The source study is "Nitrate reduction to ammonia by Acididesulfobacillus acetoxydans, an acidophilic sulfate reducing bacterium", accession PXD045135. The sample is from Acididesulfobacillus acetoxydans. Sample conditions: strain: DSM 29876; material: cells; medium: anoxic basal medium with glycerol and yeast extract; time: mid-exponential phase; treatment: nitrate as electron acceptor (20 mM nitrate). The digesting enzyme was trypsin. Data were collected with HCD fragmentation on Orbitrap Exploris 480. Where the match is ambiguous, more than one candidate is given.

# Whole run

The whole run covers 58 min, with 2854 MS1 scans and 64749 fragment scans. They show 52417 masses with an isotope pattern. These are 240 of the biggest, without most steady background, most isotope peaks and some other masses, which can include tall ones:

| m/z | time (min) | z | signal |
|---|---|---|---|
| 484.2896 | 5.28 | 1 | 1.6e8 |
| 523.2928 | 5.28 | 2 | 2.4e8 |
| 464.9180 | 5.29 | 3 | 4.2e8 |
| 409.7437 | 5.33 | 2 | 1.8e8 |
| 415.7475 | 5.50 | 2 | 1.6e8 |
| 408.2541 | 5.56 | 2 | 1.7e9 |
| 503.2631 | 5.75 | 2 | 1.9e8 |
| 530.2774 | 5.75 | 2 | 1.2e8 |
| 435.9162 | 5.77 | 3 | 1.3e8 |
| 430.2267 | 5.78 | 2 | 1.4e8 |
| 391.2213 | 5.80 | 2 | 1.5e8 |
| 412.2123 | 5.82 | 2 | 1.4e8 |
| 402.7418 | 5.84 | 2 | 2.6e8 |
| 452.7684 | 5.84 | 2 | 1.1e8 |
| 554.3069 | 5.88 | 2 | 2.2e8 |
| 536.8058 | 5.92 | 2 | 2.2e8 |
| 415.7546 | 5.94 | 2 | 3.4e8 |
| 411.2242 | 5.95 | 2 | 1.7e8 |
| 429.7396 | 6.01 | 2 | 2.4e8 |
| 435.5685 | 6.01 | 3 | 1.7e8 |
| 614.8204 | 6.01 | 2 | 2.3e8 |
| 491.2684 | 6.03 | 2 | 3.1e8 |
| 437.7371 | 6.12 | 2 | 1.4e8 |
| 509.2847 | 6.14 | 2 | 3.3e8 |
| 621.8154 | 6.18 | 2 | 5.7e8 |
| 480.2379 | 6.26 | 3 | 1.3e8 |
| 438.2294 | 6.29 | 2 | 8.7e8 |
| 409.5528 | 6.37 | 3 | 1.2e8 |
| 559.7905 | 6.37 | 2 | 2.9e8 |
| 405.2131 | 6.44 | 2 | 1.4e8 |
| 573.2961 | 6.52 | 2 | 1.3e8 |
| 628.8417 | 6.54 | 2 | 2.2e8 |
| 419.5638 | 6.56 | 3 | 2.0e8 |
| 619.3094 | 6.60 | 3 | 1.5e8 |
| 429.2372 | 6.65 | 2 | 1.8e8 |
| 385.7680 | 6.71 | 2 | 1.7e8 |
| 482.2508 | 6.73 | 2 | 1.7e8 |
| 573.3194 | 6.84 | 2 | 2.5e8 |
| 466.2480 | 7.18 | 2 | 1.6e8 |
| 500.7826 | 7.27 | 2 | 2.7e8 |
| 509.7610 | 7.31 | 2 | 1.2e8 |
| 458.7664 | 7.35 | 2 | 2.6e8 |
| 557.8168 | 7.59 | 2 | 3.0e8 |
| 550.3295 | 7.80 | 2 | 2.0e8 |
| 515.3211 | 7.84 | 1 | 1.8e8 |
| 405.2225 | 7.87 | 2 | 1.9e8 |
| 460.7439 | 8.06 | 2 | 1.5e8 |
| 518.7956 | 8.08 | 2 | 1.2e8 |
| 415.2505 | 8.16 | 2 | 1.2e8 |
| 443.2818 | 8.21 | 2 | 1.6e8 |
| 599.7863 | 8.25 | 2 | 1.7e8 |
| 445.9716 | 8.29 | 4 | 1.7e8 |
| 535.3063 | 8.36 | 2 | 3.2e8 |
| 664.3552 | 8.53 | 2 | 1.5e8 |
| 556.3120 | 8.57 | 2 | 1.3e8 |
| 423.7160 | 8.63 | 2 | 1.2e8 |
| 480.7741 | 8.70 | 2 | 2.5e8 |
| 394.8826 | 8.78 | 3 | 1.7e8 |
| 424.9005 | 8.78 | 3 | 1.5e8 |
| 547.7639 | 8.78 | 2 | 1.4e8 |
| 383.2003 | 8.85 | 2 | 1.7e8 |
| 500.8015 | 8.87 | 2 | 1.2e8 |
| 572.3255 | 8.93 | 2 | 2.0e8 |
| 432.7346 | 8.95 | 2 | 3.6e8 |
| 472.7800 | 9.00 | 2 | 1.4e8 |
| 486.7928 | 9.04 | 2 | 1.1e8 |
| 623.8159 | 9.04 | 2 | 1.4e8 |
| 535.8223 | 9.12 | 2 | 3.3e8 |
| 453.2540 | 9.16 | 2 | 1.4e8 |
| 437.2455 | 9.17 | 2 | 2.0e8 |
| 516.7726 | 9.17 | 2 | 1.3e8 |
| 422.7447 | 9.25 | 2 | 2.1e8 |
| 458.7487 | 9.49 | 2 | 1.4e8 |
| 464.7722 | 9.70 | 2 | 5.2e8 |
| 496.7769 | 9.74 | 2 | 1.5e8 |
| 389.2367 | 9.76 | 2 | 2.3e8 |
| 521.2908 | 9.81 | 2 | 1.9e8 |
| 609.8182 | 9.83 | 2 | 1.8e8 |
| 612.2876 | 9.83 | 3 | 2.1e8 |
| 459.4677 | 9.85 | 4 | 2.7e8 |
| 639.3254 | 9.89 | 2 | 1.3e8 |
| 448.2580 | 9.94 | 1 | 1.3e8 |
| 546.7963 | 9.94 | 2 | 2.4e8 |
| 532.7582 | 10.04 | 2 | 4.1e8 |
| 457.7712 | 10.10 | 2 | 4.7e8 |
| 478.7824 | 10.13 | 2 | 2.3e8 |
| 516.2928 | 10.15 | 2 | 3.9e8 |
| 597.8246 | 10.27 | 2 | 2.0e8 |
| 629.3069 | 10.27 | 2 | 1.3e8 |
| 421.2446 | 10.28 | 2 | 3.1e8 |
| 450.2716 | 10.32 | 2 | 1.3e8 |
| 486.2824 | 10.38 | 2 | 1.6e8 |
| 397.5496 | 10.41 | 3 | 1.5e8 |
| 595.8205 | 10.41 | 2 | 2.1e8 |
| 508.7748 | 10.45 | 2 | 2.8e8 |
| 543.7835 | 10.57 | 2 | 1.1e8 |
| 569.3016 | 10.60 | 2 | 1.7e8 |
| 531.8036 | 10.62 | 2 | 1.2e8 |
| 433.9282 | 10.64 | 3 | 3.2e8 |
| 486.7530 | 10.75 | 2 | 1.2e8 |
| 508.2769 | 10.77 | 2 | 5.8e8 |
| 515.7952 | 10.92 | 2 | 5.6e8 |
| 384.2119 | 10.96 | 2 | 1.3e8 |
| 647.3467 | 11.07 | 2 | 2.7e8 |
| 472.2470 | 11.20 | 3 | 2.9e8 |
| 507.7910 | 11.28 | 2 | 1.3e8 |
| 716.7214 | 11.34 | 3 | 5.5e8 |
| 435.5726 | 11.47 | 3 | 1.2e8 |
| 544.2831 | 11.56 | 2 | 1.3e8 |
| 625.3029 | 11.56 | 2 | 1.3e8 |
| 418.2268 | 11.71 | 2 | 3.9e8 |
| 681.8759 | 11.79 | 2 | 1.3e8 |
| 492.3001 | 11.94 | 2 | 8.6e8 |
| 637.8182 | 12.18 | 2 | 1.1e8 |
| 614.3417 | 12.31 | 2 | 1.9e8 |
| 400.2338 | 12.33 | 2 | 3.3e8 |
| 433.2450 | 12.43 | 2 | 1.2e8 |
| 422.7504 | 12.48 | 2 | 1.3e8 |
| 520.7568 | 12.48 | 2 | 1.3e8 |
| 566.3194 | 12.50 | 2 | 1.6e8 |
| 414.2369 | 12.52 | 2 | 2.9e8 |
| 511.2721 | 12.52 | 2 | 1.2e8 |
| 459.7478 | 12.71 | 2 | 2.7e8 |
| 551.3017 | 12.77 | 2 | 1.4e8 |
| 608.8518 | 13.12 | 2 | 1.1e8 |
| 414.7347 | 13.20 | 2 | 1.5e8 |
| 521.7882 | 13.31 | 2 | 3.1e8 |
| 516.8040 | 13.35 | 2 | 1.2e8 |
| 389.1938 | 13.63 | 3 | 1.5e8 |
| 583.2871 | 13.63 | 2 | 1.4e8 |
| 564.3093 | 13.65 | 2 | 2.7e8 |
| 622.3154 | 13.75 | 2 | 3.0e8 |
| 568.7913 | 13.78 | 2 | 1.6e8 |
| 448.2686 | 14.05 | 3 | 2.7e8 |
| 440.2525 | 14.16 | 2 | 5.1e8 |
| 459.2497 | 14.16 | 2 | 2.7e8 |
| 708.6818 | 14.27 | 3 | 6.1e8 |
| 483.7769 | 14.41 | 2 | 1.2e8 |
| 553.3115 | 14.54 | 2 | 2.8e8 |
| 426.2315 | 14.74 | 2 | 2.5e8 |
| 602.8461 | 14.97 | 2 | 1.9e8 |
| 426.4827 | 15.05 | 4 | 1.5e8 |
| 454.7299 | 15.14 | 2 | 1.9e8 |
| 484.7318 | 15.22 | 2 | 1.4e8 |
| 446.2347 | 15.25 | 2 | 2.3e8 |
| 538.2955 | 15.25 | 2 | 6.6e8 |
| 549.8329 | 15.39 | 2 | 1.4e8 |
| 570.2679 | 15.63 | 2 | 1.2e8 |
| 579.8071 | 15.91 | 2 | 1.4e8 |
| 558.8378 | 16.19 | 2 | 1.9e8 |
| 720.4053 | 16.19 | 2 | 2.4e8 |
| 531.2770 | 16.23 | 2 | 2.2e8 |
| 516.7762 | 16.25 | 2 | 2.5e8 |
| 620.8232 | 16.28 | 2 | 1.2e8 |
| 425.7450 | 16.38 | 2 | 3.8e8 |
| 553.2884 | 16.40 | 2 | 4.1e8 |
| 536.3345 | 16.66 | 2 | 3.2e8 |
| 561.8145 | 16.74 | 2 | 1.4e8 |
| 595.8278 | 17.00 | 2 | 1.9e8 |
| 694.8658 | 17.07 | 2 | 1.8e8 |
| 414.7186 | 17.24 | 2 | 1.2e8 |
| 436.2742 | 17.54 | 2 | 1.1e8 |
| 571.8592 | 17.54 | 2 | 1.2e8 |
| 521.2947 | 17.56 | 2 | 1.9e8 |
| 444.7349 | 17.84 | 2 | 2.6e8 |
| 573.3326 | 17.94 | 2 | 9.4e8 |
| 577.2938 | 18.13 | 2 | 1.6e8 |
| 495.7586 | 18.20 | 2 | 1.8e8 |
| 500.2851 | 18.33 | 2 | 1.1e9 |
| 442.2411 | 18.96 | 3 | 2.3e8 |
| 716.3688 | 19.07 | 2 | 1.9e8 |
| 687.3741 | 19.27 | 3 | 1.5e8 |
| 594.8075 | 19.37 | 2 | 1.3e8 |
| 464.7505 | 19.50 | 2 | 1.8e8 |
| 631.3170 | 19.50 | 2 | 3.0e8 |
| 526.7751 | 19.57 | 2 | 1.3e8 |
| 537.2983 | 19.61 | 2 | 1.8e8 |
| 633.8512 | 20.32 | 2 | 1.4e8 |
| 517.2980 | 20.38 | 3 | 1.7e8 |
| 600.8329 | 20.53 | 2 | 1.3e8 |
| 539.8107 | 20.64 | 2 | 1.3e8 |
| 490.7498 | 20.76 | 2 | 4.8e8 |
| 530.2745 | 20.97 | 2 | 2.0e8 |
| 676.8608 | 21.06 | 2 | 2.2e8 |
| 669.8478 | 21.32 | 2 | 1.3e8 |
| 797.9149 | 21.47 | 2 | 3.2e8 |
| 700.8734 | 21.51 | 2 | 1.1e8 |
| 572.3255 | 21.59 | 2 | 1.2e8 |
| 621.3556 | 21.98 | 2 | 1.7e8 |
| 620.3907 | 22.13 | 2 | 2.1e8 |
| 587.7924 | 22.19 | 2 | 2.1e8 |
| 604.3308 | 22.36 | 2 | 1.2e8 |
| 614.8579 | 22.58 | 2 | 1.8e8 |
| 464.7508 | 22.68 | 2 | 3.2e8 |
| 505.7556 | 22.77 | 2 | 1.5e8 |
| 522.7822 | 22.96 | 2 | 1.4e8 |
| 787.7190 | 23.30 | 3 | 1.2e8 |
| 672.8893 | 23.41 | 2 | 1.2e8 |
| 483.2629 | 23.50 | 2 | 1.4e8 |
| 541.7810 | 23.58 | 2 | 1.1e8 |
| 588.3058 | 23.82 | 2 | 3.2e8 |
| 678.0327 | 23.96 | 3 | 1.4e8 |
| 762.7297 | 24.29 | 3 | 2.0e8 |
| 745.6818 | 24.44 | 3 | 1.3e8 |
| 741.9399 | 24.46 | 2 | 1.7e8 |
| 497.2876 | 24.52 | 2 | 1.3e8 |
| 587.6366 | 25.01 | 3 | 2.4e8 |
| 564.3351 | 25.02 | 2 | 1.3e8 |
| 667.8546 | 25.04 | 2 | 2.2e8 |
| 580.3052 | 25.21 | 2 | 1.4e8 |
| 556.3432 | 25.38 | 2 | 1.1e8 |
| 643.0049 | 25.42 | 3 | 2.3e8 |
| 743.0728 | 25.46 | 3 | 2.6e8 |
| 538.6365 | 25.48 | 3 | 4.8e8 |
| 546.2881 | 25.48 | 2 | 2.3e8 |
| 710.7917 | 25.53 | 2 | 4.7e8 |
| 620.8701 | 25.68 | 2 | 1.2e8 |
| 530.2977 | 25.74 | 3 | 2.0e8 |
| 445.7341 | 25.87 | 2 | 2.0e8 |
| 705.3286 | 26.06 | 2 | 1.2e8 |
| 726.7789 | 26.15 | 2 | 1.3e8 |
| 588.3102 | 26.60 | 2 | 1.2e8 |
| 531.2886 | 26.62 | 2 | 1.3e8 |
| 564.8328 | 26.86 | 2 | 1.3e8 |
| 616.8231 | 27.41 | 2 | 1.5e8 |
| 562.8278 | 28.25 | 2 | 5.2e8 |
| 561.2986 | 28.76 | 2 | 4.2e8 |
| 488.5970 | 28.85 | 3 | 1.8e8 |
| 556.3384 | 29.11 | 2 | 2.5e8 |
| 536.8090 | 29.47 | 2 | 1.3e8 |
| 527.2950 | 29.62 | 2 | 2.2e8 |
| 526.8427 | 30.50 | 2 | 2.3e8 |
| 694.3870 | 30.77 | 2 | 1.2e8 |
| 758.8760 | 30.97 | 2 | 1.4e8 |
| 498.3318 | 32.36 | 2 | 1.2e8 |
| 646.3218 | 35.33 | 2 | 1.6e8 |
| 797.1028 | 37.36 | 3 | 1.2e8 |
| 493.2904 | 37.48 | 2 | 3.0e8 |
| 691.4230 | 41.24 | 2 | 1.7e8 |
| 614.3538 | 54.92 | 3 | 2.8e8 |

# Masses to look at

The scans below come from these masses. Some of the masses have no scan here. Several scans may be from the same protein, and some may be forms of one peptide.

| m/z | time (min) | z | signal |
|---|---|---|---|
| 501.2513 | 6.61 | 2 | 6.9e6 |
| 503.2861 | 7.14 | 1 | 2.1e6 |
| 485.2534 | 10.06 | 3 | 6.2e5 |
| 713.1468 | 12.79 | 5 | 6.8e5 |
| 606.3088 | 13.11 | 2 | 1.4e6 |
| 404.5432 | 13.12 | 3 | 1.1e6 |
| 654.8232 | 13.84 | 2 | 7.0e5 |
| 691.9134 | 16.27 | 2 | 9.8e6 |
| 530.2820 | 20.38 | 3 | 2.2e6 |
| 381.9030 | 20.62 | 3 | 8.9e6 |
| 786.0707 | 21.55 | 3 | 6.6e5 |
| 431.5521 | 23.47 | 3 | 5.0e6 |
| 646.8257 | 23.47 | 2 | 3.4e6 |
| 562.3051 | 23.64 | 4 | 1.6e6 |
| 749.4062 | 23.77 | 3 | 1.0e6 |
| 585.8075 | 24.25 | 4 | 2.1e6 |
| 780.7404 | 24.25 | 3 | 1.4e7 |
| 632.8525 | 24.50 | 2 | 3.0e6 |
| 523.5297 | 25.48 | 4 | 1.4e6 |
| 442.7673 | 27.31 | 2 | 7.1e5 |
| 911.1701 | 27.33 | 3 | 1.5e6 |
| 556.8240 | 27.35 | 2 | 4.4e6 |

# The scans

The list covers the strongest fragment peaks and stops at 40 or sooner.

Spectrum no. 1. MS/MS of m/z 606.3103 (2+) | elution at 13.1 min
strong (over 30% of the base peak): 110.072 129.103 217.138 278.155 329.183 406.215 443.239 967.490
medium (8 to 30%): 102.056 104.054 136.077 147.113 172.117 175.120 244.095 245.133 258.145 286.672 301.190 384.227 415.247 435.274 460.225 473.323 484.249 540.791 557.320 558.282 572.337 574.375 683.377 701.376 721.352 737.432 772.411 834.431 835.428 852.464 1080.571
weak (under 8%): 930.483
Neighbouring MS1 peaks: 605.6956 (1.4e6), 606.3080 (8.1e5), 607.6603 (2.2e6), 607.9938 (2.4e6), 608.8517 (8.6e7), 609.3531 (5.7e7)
Interpreted peaks: {"y(1)": 175.120, "y(4)": 473.323, "y(5)": 574.375, "y(6)": 737.432, "y(7)": 852.464, "y(8)": 967.490, "y(8) 2+": 484.249, "y(9)": 1080.571, "y(9) 2+": 540.791, "b(2)": 245.133, "y(7)-NH3": 835.428, "a(2)": 217.138, "TAK internal": 301.190, "imm M": 104.054, "imm Y": 136.077}
Sequences that fit:
1. MIDDYTAKVR (high)
Source protein: Cro/C1-type HTH domain profile (DEACI_1313, A0A8S0X4A4)
Apparently also in the isolation window: RAGSAPKDQAQDQETHGGATSSAAEHFLR, 5+, precursor 605.50. Ions: y(3) 435.274, b(5) 443.239, y(4) 572.337, y(5) 701.376, y(6) 772.411, y(8) 930.483

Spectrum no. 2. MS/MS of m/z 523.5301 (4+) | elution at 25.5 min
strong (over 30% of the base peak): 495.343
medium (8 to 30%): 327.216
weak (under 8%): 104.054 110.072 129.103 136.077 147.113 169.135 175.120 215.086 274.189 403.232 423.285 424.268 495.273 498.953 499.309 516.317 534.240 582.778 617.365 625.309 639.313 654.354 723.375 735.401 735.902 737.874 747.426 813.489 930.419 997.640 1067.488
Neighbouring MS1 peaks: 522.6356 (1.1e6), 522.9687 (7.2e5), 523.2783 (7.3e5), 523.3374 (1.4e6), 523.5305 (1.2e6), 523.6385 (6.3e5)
Interpreted peaks: {"y(1)": 175.120, "y(2)": 274.189, "y(3)": 403.232, "y(4)": 516.317, "y(5)": 617.365, "y(7)": 813.489, "b(8)": 930.419, "b(9)": 1067.488, "b(9) 2+": 534.240, "b(11) 2+": 639.313, "imm M": 104.054, "imm H": 110.072, "imm Y": 136.077}
Sequences that fit:
1. MAAHLENYHPLPVTLEVR at M+1 (high)
Source protein: Uncharacterized protein (DEACI_4019, A0A8S0XD71)

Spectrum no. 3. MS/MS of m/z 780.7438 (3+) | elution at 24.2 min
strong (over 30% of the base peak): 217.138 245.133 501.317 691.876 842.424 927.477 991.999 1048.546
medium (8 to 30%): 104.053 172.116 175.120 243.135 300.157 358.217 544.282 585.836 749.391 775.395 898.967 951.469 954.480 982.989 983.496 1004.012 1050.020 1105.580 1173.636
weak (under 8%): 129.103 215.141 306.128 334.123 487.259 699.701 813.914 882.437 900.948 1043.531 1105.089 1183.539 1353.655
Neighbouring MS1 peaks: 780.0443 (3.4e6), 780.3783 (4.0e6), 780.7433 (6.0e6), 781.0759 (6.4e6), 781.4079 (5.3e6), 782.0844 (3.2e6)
Interpreted peaks: {"y(1)": 175.120, "y(4)": 501.317, "y(10) 2+": 585.836, "y(12) 2+": 691.876, "y(13) 2+": 749.391, "y(14) 2+": 813.914, "y(15) 2+": 842.424, "y(16) 2+": 898.967, "y(17) 2+": 927.477, "y(18) 2+": 991.999, "y(19) 2+": 1048.546, "y(20) 2+": 1105.089, "b(2)": 245.133, "b(3)": 358.217, "b(4)": 487.259, "b(5)": 544.282, "y(18)-H2O 2+": 982.989, "a(2)": 217.138, "LE-CO internal": 215.141, "LE internal": 243.135, "LEG internal": 300.157, "imm M": 104.053, "y(18)-H2O 2+ iso1": 983.496}
Sequences that fit:
1. MILEGIGEDPDREGLVDTPKR (fairly high)
Source protein: GTP cyclohydrolase 1 (folE, A0A8S0WFR2)

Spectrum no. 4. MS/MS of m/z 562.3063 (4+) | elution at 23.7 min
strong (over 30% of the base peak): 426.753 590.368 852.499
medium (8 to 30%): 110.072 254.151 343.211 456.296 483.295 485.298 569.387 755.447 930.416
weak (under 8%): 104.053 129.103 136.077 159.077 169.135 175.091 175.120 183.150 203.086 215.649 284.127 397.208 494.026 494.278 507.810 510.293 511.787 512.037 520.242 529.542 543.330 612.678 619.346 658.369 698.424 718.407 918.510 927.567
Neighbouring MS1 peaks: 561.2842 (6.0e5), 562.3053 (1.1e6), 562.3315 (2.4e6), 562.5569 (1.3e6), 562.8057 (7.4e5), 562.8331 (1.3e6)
Interpreted peaks: {"y(1)": 175.120, "y(3) 2+": 215.649, "y(8) 2+": 485.298, "y(10) 2+": 590.368, "y(15) 2+": 918.510, "y(15) 3+": 612.678, "y(16) 3+": 658.369, "y(16) 4+": 494.026, "y(17) 4+": 511.787, "y(18) 4+": 529.542, "b(2)": 203.086, "b(8)": 930.416, "a(2)": 175.091, "LENY internal": 520.242, "imm M": 104.053, "imm H": 110.072, "imm Y": 136.077, "y(16) 4+ iso1": 494.278, "y(17) 4+ iso1": 512.037}
Sequences that fit:
1. MAAHLENYHPLPVTLEVRR (fairly high)
Source protein: Uncharacterized protein (DEACI_4019, A0A8S0XD71)
Apparently also in the isolation window: ASLPGEILPAR, 2+, precursor 562.33. Ions: b(2) 159.077, y(3) 343.211, y(4) 456.296, y(6) 698.424, y(7) 755.447, y(8) 852.499

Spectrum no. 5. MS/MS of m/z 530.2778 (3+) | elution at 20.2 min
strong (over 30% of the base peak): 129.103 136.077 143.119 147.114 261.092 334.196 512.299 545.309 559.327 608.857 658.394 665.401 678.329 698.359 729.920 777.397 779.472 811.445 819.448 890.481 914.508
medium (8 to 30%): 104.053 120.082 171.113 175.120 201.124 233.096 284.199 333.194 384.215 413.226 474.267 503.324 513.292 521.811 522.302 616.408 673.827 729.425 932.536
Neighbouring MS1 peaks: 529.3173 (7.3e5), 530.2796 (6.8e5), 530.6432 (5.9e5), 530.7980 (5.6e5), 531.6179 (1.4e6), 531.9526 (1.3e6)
Interpreted peaks: {"y(1)": 147.114, "y(4)": 474.267, "y(5)": 545.309, "y(6)": 658.394, "y(7)": 729.425, "y(10)": 914.508, "y(1)-H2O": 129.103, "imm M": 104.053}
Sequences that fit:
1. GAM(+15.99)SLAQGGAALANNVK (fairly high)
Source protein: Glycine zipper (DEACI_1044, A0A8S0WWR1)

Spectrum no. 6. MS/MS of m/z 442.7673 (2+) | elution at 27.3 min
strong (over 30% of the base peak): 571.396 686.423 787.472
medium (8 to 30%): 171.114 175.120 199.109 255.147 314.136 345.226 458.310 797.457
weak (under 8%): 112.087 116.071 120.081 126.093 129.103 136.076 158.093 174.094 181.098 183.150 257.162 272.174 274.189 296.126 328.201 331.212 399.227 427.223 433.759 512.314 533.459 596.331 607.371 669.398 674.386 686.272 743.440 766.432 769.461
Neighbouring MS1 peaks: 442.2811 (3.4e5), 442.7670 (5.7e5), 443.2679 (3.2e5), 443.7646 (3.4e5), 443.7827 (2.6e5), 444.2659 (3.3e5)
Interpreted peaks: {"y(1)": 175.120, "y(2)": 274.189, "y(3)": 345.226, "y(4)": 458.310, "y(5)": 571.396, "y(6)": 686.423, "y(7)": 787.472, "b(2)": 199.109, "b(3)": 314.136, "b(4)": 427.223, "y(1)-NH3": 158.093, "y(2)-NH3": 257.162, "y(3)-NH3": 328.201, "y(6)-NH3": 669.398, "y(7)-H2O": 769.461, "b(2)-H2O": 181.098, "b(3)-H2O": 296.126, "a(2)": 171.114, "a(4)": 399.227, "parent-H2O 2+": 433.759, "imm R-NH3": 112.087}
Sequences that fit:
1. PTDLLAVR (high)
Source protein: Non-specific lipid-transfer protein (DEACI_1605, A0A8S0WFD8)

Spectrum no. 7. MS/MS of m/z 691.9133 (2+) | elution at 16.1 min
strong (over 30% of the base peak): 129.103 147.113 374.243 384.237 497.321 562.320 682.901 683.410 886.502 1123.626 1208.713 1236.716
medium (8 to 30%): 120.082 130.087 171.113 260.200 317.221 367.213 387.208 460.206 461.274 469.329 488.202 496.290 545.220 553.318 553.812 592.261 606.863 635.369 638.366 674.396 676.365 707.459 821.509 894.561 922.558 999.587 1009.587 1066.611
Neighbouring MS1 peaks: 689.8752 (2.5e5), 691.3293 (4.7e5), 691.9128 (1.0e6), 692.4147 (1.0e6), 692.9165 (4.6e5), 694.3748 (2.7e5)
Interpreted peaks: {"y(1)": 147.113, "y(2)": 260.200, "y(3)": 317.221, "y(4)": 374.243, "y(5)": 461.274, "y(6)": 562.320, "y(7)": 676.365, "y(9)": 886.502, "y(10)": 999.587, "y(12) 2+": 606.863, "y(13) 2+": 635.369, "b(2)": 171.113, "b(4)": 384.237, "b(5)": 497.321, "b(7)": 707.459, "b(8)": 821.509, "b(9)": 922.558, "b(10)": 1009.587, "b(11)": 1066.611, "b(12)": 1123.626, "b(13)": 1236.716, "y(1)-H2O": 129.103, "y(1)-NH3": 130.087, "b(4)-NH3": 367.213, "b(10)-H2O 2+": 496.290, "b(12)-H2O 2+": 553.318, "a(5)": 469.329, "a(9)": 894.561, "a(13)": 1208.713, "parent-H2O 2+": 682.901}
Sequences that fit:
1. IGGRIPINTSGGLK (high)
Source protein: Non-specific lipid-transfer protein (DEACI_1605, A0A8S0WFD8)

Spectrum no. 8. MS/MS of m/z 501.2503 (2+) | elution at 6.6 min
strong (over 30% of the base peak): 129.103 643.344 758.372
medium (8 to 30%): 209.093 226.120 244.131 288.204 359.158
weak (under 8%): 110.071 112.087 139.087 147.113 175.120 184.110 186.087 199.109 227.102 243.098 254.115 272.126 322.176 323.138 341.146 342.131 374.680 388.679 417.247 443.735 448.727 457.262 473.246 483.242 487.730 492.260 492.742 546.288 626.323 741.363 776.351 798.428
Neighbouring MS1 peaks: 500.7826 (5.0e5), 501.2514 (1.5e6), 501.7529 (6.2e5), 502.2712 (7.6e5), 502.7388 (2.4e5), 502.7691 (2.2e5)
Interpreted peaks: {"y(1)": 175.120, "y(2)": 288.204, "y(3)": 417.247, "y(4)": 546.288, "y(5)": 643.344, "y(5) 2+": 322.176, "y(6)": 758.372, "y(7) 2+": 443.735, "b(2)": 244.131, "b(3)": 359.158, "y(5)-NH3": 626.323, "b(2)-H2O": 226.120, "b(2)-NH3": 227.102, "b(3)-H2O": 341.146, "b(3)-NH3": 342.131, "parent-NH3 2+": 492.742, "imm R-NH3": 112.087}
Sequences that fit:
1. DKDPEELR (high)
Source protein: Cro/C1-type HTH domain profile (DEACI_1313, A0A8S0X4A4)

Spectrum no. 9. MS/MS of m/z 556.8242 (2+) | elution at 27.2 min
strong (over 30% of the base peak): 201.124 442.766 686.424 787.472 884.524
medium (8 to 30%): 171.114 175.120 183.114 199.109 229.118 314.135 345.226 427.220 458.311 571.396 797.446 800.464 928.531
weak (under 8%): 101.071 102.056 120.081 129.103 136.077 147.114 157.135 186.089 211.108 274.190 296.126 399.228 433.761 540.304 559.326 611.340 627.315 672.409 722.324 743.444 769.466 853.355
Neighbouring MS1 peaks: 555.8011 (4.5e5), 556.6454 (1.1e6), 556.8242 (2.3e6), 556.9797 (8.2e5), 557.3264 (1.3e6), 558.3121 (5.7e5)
Compared with scan 6, this peptide measures about 228.11 Da heavier. The peaks in common include scan 6's y(1), y(2), y(3), y(4), y(5), y(6) and y(7). Shifted by that mass: scan 6's b(2) to 427.220 (b(4) here).
Interpreted peaks: {"y(1)": 175.120, "y(2)": 274.190, "y(3)": 345.226, "y(4)": 458.311, "y(5)": 571.396, "y(6)": 686.424, "y(7)": 787.472, "y(8)": 884.524, "y(8) 2+": 442.766, "b(2)": 229.118, "b(4)": 427.220, "y(7)-H2O": 769.466, "y(8)-H2O 2+": 433.761, "b(2)-H2O": 211.108, "a(1)": 102.056, "a(2)": 201.124, "a(4)": 399.228, "AV internal": 171.114, "PT internal": 199.109, "PTD-H2O internal": 296.126, "PTD internal": 314.135, "PTDLL internal": 540.304, "PTDLLA internal": 611.340}
Sequences that fit:
1. EVPTDLLAVR (high)
Source protein: Non-specific lipid-transfer protein (DEACI_1605, A0A8S0WFD8)

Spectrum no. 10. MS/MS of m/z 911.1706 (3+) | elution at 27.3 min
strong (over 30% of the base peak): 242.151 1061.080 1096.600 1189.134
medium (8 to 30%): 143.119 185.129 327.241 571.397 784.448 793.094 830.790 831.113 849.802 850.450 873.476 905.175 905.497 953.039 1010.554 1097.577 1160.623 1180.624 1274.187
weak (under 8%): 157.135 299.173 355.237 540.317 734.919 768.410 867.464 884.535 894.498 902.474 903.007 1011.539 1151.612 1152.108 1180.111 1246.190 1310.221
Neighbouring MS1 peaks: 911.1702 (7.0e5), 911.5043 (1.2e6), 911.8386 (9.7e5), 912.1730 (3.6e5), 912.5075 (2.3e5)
Interpreted peaks: {"y(5)": 571.397, "y(8)": 884.535, "y(13) 2+": 734.919, "y(14) 2+": 784.448, "y(17) 2+": 953.039, "y(18) 2+": 1010.554, "y(19) 2+": 1061.080, "y(20) 2+": 1096.600, "y(21) 2+": 1160.623, "y(22) 2+": 1189.134, "y(23) 3+": 830.790, "y(24) 2+": 1274.187, "y(25) 3+": 873.476, "b(2)": 185.129, "b(3)": 242.151, "b(4)": 355.237, "b(6)": 540.317, "y(21)-H2O 2+": 1151.612, "y(21)-NH3 2+": 1152.108, "y(22)-NH3 2+": 1180.624, "a(2)": 157.135, "a(4)": 327.241, "parent-H2O 3+": 905.175, "parent-NH3 3+": 905.497, "IGQ internal": 299.173}
Sequences that fit:
1. IAGIGQATDTHVVAEREVPTDLLAVR (fairly high)
Source protein: Non-specific lipid-transfer protein (DEACI_1605, A0A8S0WFD8)

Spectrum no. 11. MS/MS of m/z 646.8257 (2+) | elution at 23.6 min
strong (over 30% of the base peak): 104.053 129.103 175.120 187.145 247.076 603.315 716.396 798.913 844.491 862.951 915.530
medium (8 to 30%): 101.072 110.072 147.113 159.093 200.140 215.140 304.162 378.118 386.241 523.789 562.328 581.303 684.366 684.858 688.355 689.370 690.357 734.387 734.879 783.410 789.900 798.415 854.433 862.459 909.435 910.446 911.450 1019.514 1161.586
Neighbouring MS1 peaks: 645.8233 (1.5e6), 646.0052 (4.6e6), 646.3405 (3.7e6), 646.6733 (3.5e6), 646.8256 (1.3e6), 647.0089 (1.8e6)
Interpreted peaks: {"y(1)": 175.120, "y(5)": 603.315, "y(6)": 716.396, "y(7)": 844.491, "y(8)": 915.530, "y(9) 2+": 523.789, "y(10)": 1161.586, "y(10) 2+": 581.303, "b(2)": 247.076, "b(3)": 378.118, "imm M": 104.053}
Sequences that fit:
1. MDMAKIEEAVR (high)
Source protein: GTP cyclohydrolase 1 (folE, A0A8S0WFR2)

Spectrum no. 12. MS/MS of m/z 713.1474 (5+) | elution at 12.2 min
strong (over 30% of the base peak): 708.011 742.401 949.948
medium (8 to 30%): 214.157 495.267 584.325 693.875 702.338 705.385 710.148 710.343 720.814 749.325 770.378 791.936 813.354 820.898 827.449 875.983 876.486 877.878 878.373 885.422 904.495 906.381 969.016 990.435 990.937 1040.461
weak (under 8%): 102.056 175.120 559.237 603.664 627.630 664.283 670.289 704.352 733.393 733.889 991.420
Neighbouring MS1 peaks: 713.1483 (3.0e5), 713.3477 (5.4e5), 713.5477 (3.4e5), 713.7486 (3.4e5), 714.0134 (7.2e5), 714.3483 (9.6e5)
Interpreted peaks: none made
Sequences that fit: not identified

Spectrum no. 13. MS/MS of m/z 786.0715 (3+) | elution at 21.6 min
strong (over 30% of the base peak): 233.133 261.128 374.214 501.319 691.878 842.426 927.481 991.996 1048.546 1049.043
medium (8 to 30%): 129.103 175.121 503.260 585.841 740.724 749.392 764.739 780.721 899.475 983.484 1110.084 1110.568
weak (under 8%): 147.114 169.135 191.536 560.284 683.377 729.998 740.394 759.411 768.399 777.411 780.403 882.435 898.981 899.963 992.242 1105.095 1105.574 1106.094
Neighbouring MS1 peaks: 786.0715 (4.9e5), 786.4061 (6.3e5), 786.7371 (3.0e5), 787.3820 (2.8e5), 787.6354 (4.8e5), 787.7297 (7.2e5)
Compared with scan 3, the neutral mass is about 15.98 Da heavier. The peaks in common include scan 3's y(12) 2+, y(13) 2+, y(15) 2+, y(16) 2+, y(17) 2+, y(18) 2+, y(19) 2+ and y(20) 2+.
Interpreted peaks: {"y(1)": 175.121, "y(4)": 501.319, "y(10) 2+": 585.841, "y(12) 2+": 691.878, "y(13) 2+": 749.392, "y(15) 2+": 842.426, "y(16) 2+": 898.981, "y(17) 2+": 927.481, "y(18) 2+": 991.996, "y(19) 2+": 1048.546, "y(20) 2+": 1105.095, "b(2)": 261.128, "b(3)": 374.214, "b(4)": 503.260, "b(5)": 560.284, "y(12)-NH3 2+": 683.377, "y(13)-H2O 2+": 740.394, "y(18)-NH3 2+": 983.484, "a(2)": 233.133, "parent-CH4SO 3+": 764.739, "parent-NH3 3+": 780.403, "y(16) 2+ iso1": 899.475, "y(19) 2+ iso1": 1049.043}
Sequences that fit:
1. M(+15.99)ILEGIGEDPDREGLVDTPKR (high)
Source protein: GTP cyclohydrolase 1 (folE, A0A8S0WFR2)

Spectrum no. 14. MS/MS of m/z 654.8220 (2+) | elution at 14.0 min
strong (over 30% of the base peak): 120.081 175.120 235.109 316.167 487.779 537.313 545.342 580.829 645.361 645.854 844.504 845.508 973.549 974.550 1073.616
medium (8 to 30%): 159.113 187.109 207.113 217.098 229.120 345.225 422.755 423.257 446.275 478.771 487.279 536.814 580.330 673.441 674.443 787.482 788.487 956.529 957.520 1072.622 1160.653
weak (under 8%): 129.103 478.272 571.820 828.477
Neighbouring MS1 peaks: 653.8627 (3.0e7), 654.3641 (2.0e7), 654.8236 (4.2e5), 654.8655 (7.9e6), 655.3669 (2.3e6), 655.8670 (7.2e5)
Interpreted peaks: {"y(1)": 175.120, "y(3)": 345.225, "y(7)": 844.504, "y(7) 2+": 422.755}
Sequences that fit:
1. MDM(+15.99)AKIEEAVR (low)
2. M(+15.99)DMAKIEEAVR (very low)
Source protein: GTP cyclohydrolase 1 (folE, A0A8S0WFR2)
Apparently also in the isolation window: FSVEGNKVTAVR, 2+, precursor 653.86. Ions: b(2) 235.109, y(4) 446.275, y(5) 545.342, y(7) 787.482, y(9) 973.549

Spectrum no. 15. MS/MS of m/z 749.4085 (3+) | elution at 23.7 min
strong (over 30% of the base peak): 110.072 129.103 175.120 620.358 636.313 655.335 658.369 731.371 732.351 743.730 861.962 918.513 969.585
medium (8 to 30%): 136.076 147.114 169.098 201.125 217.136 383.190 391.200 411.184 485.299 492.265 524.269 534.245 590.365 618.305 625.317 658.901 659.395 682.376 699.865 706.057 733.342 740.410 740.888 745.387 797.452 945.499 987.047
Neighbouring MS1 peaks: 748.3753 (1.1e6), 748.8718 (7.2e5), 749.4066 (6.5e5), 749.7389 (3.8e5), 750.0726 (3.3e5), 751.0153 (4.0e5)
Same neutral mass as scan 4, in a different charge state and at about the same time. Shared peaks include that scan's y(1), y(8) 2+, y(10) 2+, y(15) 2+ and y(16) 3+.
Interpreted peaks: {"y(1)": 175.120, "y(8)": 969.585, "y(8) 2+": 485.299, "y(10) 2+": 590.365, "y(11) 2+": 658.901, "y(13) 2+": 797.452, "y(15) 2+": 918.513, "y(16) 2+": 987.047, "y(16) 3+": 658.369, "b(4)": 411.184, "b(5)": 524.269, "b(9) 2+": 534.245, "a(4)": 383.190, "parent-NH3 3+": 743.730, "imm H": 110.072, "imm Y": 136.076}
Sequences that fit:
1. MAAHLENYHPLPVTLEVRR (fairly high)
Source protein: Uncharacterized protein (DEACI_4019, A0A8S0XD71)

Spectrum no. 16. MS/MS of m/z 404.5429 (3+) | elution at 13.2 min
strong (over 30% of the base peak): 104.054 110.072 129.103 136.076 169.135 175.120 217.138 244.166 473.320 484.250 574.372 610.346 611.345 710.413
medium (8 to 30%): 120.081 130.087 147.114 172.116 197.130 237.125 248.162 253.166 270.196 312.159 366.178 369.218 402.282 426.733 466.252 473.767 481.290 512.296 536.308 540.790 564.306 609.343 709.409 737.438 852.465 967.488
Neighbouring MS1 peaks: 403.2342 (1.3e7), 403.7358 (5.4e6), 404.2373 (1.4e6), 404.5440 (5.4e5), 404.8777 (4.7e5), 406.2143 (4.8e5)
Same neutral mass as scan 1, at another charge and at about the same time. Recurring here: scan 1's y(1), y(4), y(5), y(6), y(7), y(8), y(8) 2+ and y(9) 2+.
Interpreted peaks: {"y(1)": 175.120, "y(3)": 402.282, "y(4)": 473.320, "y(5)": 574.372, "y(6)": 737.438, "y(6) 2+": 369.218, "y(7)": 852.465, "y(7) 2+": 426.733, "y(8)": 967.488, "y(8) 2+": 484.250, "y(9) 2+": 540.790, "a(2)": 217.138, "imm M": 104.054, "imm Y": 136.076}
Sequences that fit:
1. MIDDYTAKVR (high)
Source protein: Cro/C1-type HTH domain profile (DEACI_1313, A0A8S0X4A4)

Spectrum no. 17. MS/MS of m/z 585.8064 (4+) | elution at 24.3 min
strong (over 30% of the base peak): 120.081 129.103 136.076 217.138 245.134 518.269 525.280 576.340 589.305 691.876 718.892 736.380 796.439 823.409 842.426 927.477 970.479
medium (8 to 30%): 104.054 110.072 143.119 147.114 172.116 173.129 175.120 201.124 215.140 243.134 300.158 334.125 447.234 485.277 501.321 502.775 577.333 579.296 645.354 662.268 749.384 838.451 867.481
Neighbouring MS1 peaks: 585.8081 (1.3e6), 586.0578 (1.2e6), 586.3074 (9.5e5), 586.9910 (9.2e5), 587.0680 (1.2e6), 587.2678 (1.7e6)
The same neutral mass as scan 3, at another charge and at about the same time. The peaks in common include scan 3's b(2), y(1), y(4), y(12) 2+, y(13) 2+, y(15) 2+ and y(17) 2+.
Interpreted peaks: {"y(1)": 175.120, "y(4)": 501.321, "y(12) 2+": 691.876, "y(13) 2+": 749.384, "y(15) 2+": 842.426, "y(17) 2+": 927.477, "b(2)": 245.134, "y(5)-NH3 2+": 300.158, "a(2)": 217.138, "imm M": 104.054}
Sequences that fit:
1. MILEGIGEDPDREGLVDTPKR (fairly high)
Source protein: GTP cyclohydrolase 1 (folE, A0A8S0WFR2)

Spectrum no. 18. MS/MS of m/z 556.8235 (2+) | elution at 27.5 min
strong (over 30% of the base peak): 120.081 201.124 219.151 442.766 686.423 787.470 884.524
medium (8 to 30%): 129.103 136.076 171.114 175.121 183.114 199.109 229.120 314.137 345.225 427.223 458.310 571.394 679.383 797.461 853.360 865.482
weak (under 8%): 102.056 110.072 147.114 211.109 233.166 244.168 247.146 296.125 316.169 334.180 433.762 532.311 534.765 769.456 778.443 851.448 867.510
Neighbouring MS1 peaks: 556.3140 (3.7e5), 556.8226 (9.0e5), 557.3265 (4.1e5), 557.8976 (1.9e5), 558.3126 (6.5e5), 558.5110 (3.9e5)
Same precursor as scan 9 and at about the same time. The peaks in common include that scan's y(1), y(3), y(4), y(5), y(6), y(7), y(8) and y(8) 2+.
Interpreted peaks: {"y(1)": 175.121, "y(3)": 345.225, "y(4)": 458.310, "y(5)": 571.394, "y(6)": 686.423, "y(7)": 787.470, "y(8)": 884.524, "y(8) 2+": 442.766, "b(2)": 229.120, "b(4)": 427.223, "y(7)-H2O": 769.456, "y(8)-H2O 2+": 433.762, "b(2)-H2O": 211.109, "a(1)": 102.056, "a(2)": 201.124, "AV internal": 171.114, "PT internal": 199.109, "PTD-H2O internal": 296.125, "PTD internal": 314.137}
Sequences that fit:
1. EVPTDLLAVR (high)
Source protein: Non-specific lipid-transfer protein (DEACI_1605, A0A8S0WFD8)
Apparently also in the isolation window: FVSVFANSLK, 2+, precursor 556.32. Ions: y(1) 147.114, b(2) 247.146, b(3) 334.180, y(5) 532.311, y(6) 679.383, y(7) 778.443, y(8) 865.482

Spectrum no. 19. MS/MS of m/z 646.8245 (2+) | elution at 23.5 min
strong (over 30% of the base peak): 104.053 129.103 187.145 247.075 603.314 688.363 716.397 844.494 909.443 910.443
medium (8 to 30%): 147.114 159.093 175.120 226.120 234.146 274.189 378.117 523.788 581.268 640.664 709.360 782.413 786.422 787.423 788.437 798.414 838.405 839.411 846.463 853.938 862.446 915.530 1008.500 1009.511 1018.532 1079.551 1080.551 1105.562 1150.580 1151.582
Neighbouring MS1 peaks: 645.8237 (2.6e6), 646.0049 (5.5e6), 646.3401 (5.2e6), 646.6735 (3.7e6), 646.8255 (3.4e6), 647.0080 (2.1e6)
The same precursor as scan 11 and at about the same time. The peaks in common include scan 11's b(2), b(3), y(1), y(5), y(6), y(7), y(8) and y(9) 2+.
Interpreted peaks: {"y(1)": 175.120, "y(2)": 274.189, "y(5)": 603.314, "y(6)": 716.397, "y(7)": 844.494, "y(8)": 915.530, "y(9) 2+": 523.788, "b(2)": 247.075, "b(3)": 378.117, "imm M": 104.053}
Sequences that fit:
1. MDMAKIEEAVR (high)
Source protein: GTP cyclohydrolase 1 (folE, A0A8S0WFR2)
Apparently also in the isolation window: MNKAELVAAVAEKTDMSK, 3+, precursor 646.00. Ions: y(1) 147.114, y(2) 234.146, y(6) 709.360, b(7) 786.422, y(7) 838.405, y(8) 909.443, y(10) 1079.551, y(11) 1150.580

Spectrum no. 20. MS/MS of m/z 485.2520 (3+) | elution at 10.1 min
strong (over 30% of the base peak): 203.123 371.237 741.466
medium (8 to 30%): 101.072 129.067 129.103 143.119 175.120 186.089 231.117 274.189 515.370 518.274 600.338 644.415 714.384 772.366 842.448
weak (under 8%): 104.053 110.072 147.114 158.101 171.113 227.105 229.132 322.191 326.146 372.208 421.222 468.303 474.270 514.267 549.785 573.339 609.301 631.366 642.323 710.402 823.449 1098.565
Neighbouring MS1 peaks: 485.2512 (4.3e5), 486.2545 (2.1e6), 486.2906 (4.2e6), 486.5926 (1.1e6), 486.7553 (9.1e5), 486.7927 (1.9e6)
Interpreted peaks: {"y(1)": 175.120, "y(4)": 474.270, "y(5)": 573.339, "y(6)": 710.402, "y(9) 2+": 514.267, "y(10)": 1098.565, "y(10) 2+": 549.785, "y(12) 2+": 642.323, "b(2)": 171.113, "a(2)": 143.119, "imm Q": 101.072, "imm H": 110.072}
Sequences that fit:
1. GIGQATDTHVVAER (fairly high)
Source protein: Non-specific lipid-transfer protein (DEACI_1605, A0A8S0WFD8)

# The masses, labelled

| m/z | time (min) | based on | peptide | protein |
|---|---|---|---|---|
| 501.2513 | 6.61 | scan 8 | DKDPEELR | Cro/C1-type HTH domain profile (A0A8S0X4A4) |
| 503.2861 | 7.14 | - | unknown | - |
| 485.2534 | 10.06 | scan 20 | GIGQATDTHVVAER | Non-specific lipid-transfer protein (A0A8S0WFD8) |
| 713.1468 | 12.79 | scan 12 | unknown | - |
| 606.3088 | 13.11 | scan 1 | MIDDYTAKVR | Cro/C1-type HTH domain profile (A0A8S0X4A4) |
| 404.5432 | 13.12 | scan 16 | MIDDYTAKVR | Cro/C1-type HTH domain profile (A0A8S0X4A4) |
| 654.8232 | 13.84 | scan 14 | MDM(+15.99)AKIEEAVR (site uncertain) | folE |
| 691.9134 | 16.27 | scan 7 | IGGRIPINTSGGLK | Non-specific lipid-transfer protein (A0A8S0WFD8) |
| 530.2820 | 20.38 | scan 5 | GAM(+15.99)SLAQGGAALANNVK | Glycine zipper (A0A8S0WWR1) |
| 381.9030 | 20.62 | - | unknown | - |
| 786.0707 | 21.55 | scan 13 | M(+15.99)ILEGIGEDPDREGLVDTPKR | folE |
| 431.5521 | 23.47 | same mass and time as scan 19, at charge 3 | MDMAKIEEAVR | folE |
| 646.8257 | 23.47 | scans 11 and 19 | MDMAKIEEAVR | folE |
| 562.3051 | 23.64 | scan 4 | MAAHLENYHPLPVTLEVRR | Uncharacterized protein (A0A8S0XD71) |
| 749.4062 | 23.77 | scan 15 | MAAHLENYHPLPVTLEVRR | Uncharacterized protein (A0A8S0XD71) |
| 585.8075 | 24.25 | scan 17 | MILEGIGEDPDREGLVDTPKR | folE |
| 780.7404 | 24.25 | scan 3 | MILEGIGEDPDREGLVDTPKR | folE |
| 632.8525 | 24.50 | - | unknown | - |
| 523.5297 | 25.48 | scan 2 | MAAHLENYHPLPVTLEVR at M+1 | Uncharacterized protein (A0A8S0XD71) |
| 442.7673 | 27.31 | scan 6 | PTDLLAVR | Non-specific lipid-transfer protein (A0A8S0WFD8) |
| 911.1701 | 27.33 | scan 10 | IAGIGQATDTHVVAEREVPTDLLAVR | Non-specific lipid-transfer protein (A0A8S0WFD8) |
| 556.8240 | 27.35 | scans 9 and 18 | EVPTDLLAVR | Non-specific lipid-transfer protein (A0A8S0WFD8) |

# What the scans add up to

- Scans 1, 8 and 16: 2 peptides of Cro/C1-type HTH domain profile (DEACI_1313, A0A8S0X4A4). These scans cover residues 88-95 and 103-112 of its 116 residues.
- Scans 2, 4 and 15: 2 peptides of Uncharacterized protein (DEACI_4019, A0A8S0XD71). These scans cover residues 76-94 of its 112 residues.
- Scans 3, 11, 13, 14, 17 and 19: 2 peptides of GTP cyclohydrolase 1 (folE, A0A8S0WFR2). These scans cover residues 1-32 of its 188 residues.
- Scans 6, 7, 9, 10, 18 and 20: 5 peptides of Non-specific lipid-transfer protein (DEACI_1605, A0A8S0WFD8). These scans cover residues 251-276 and 332-345 of its 403 residues.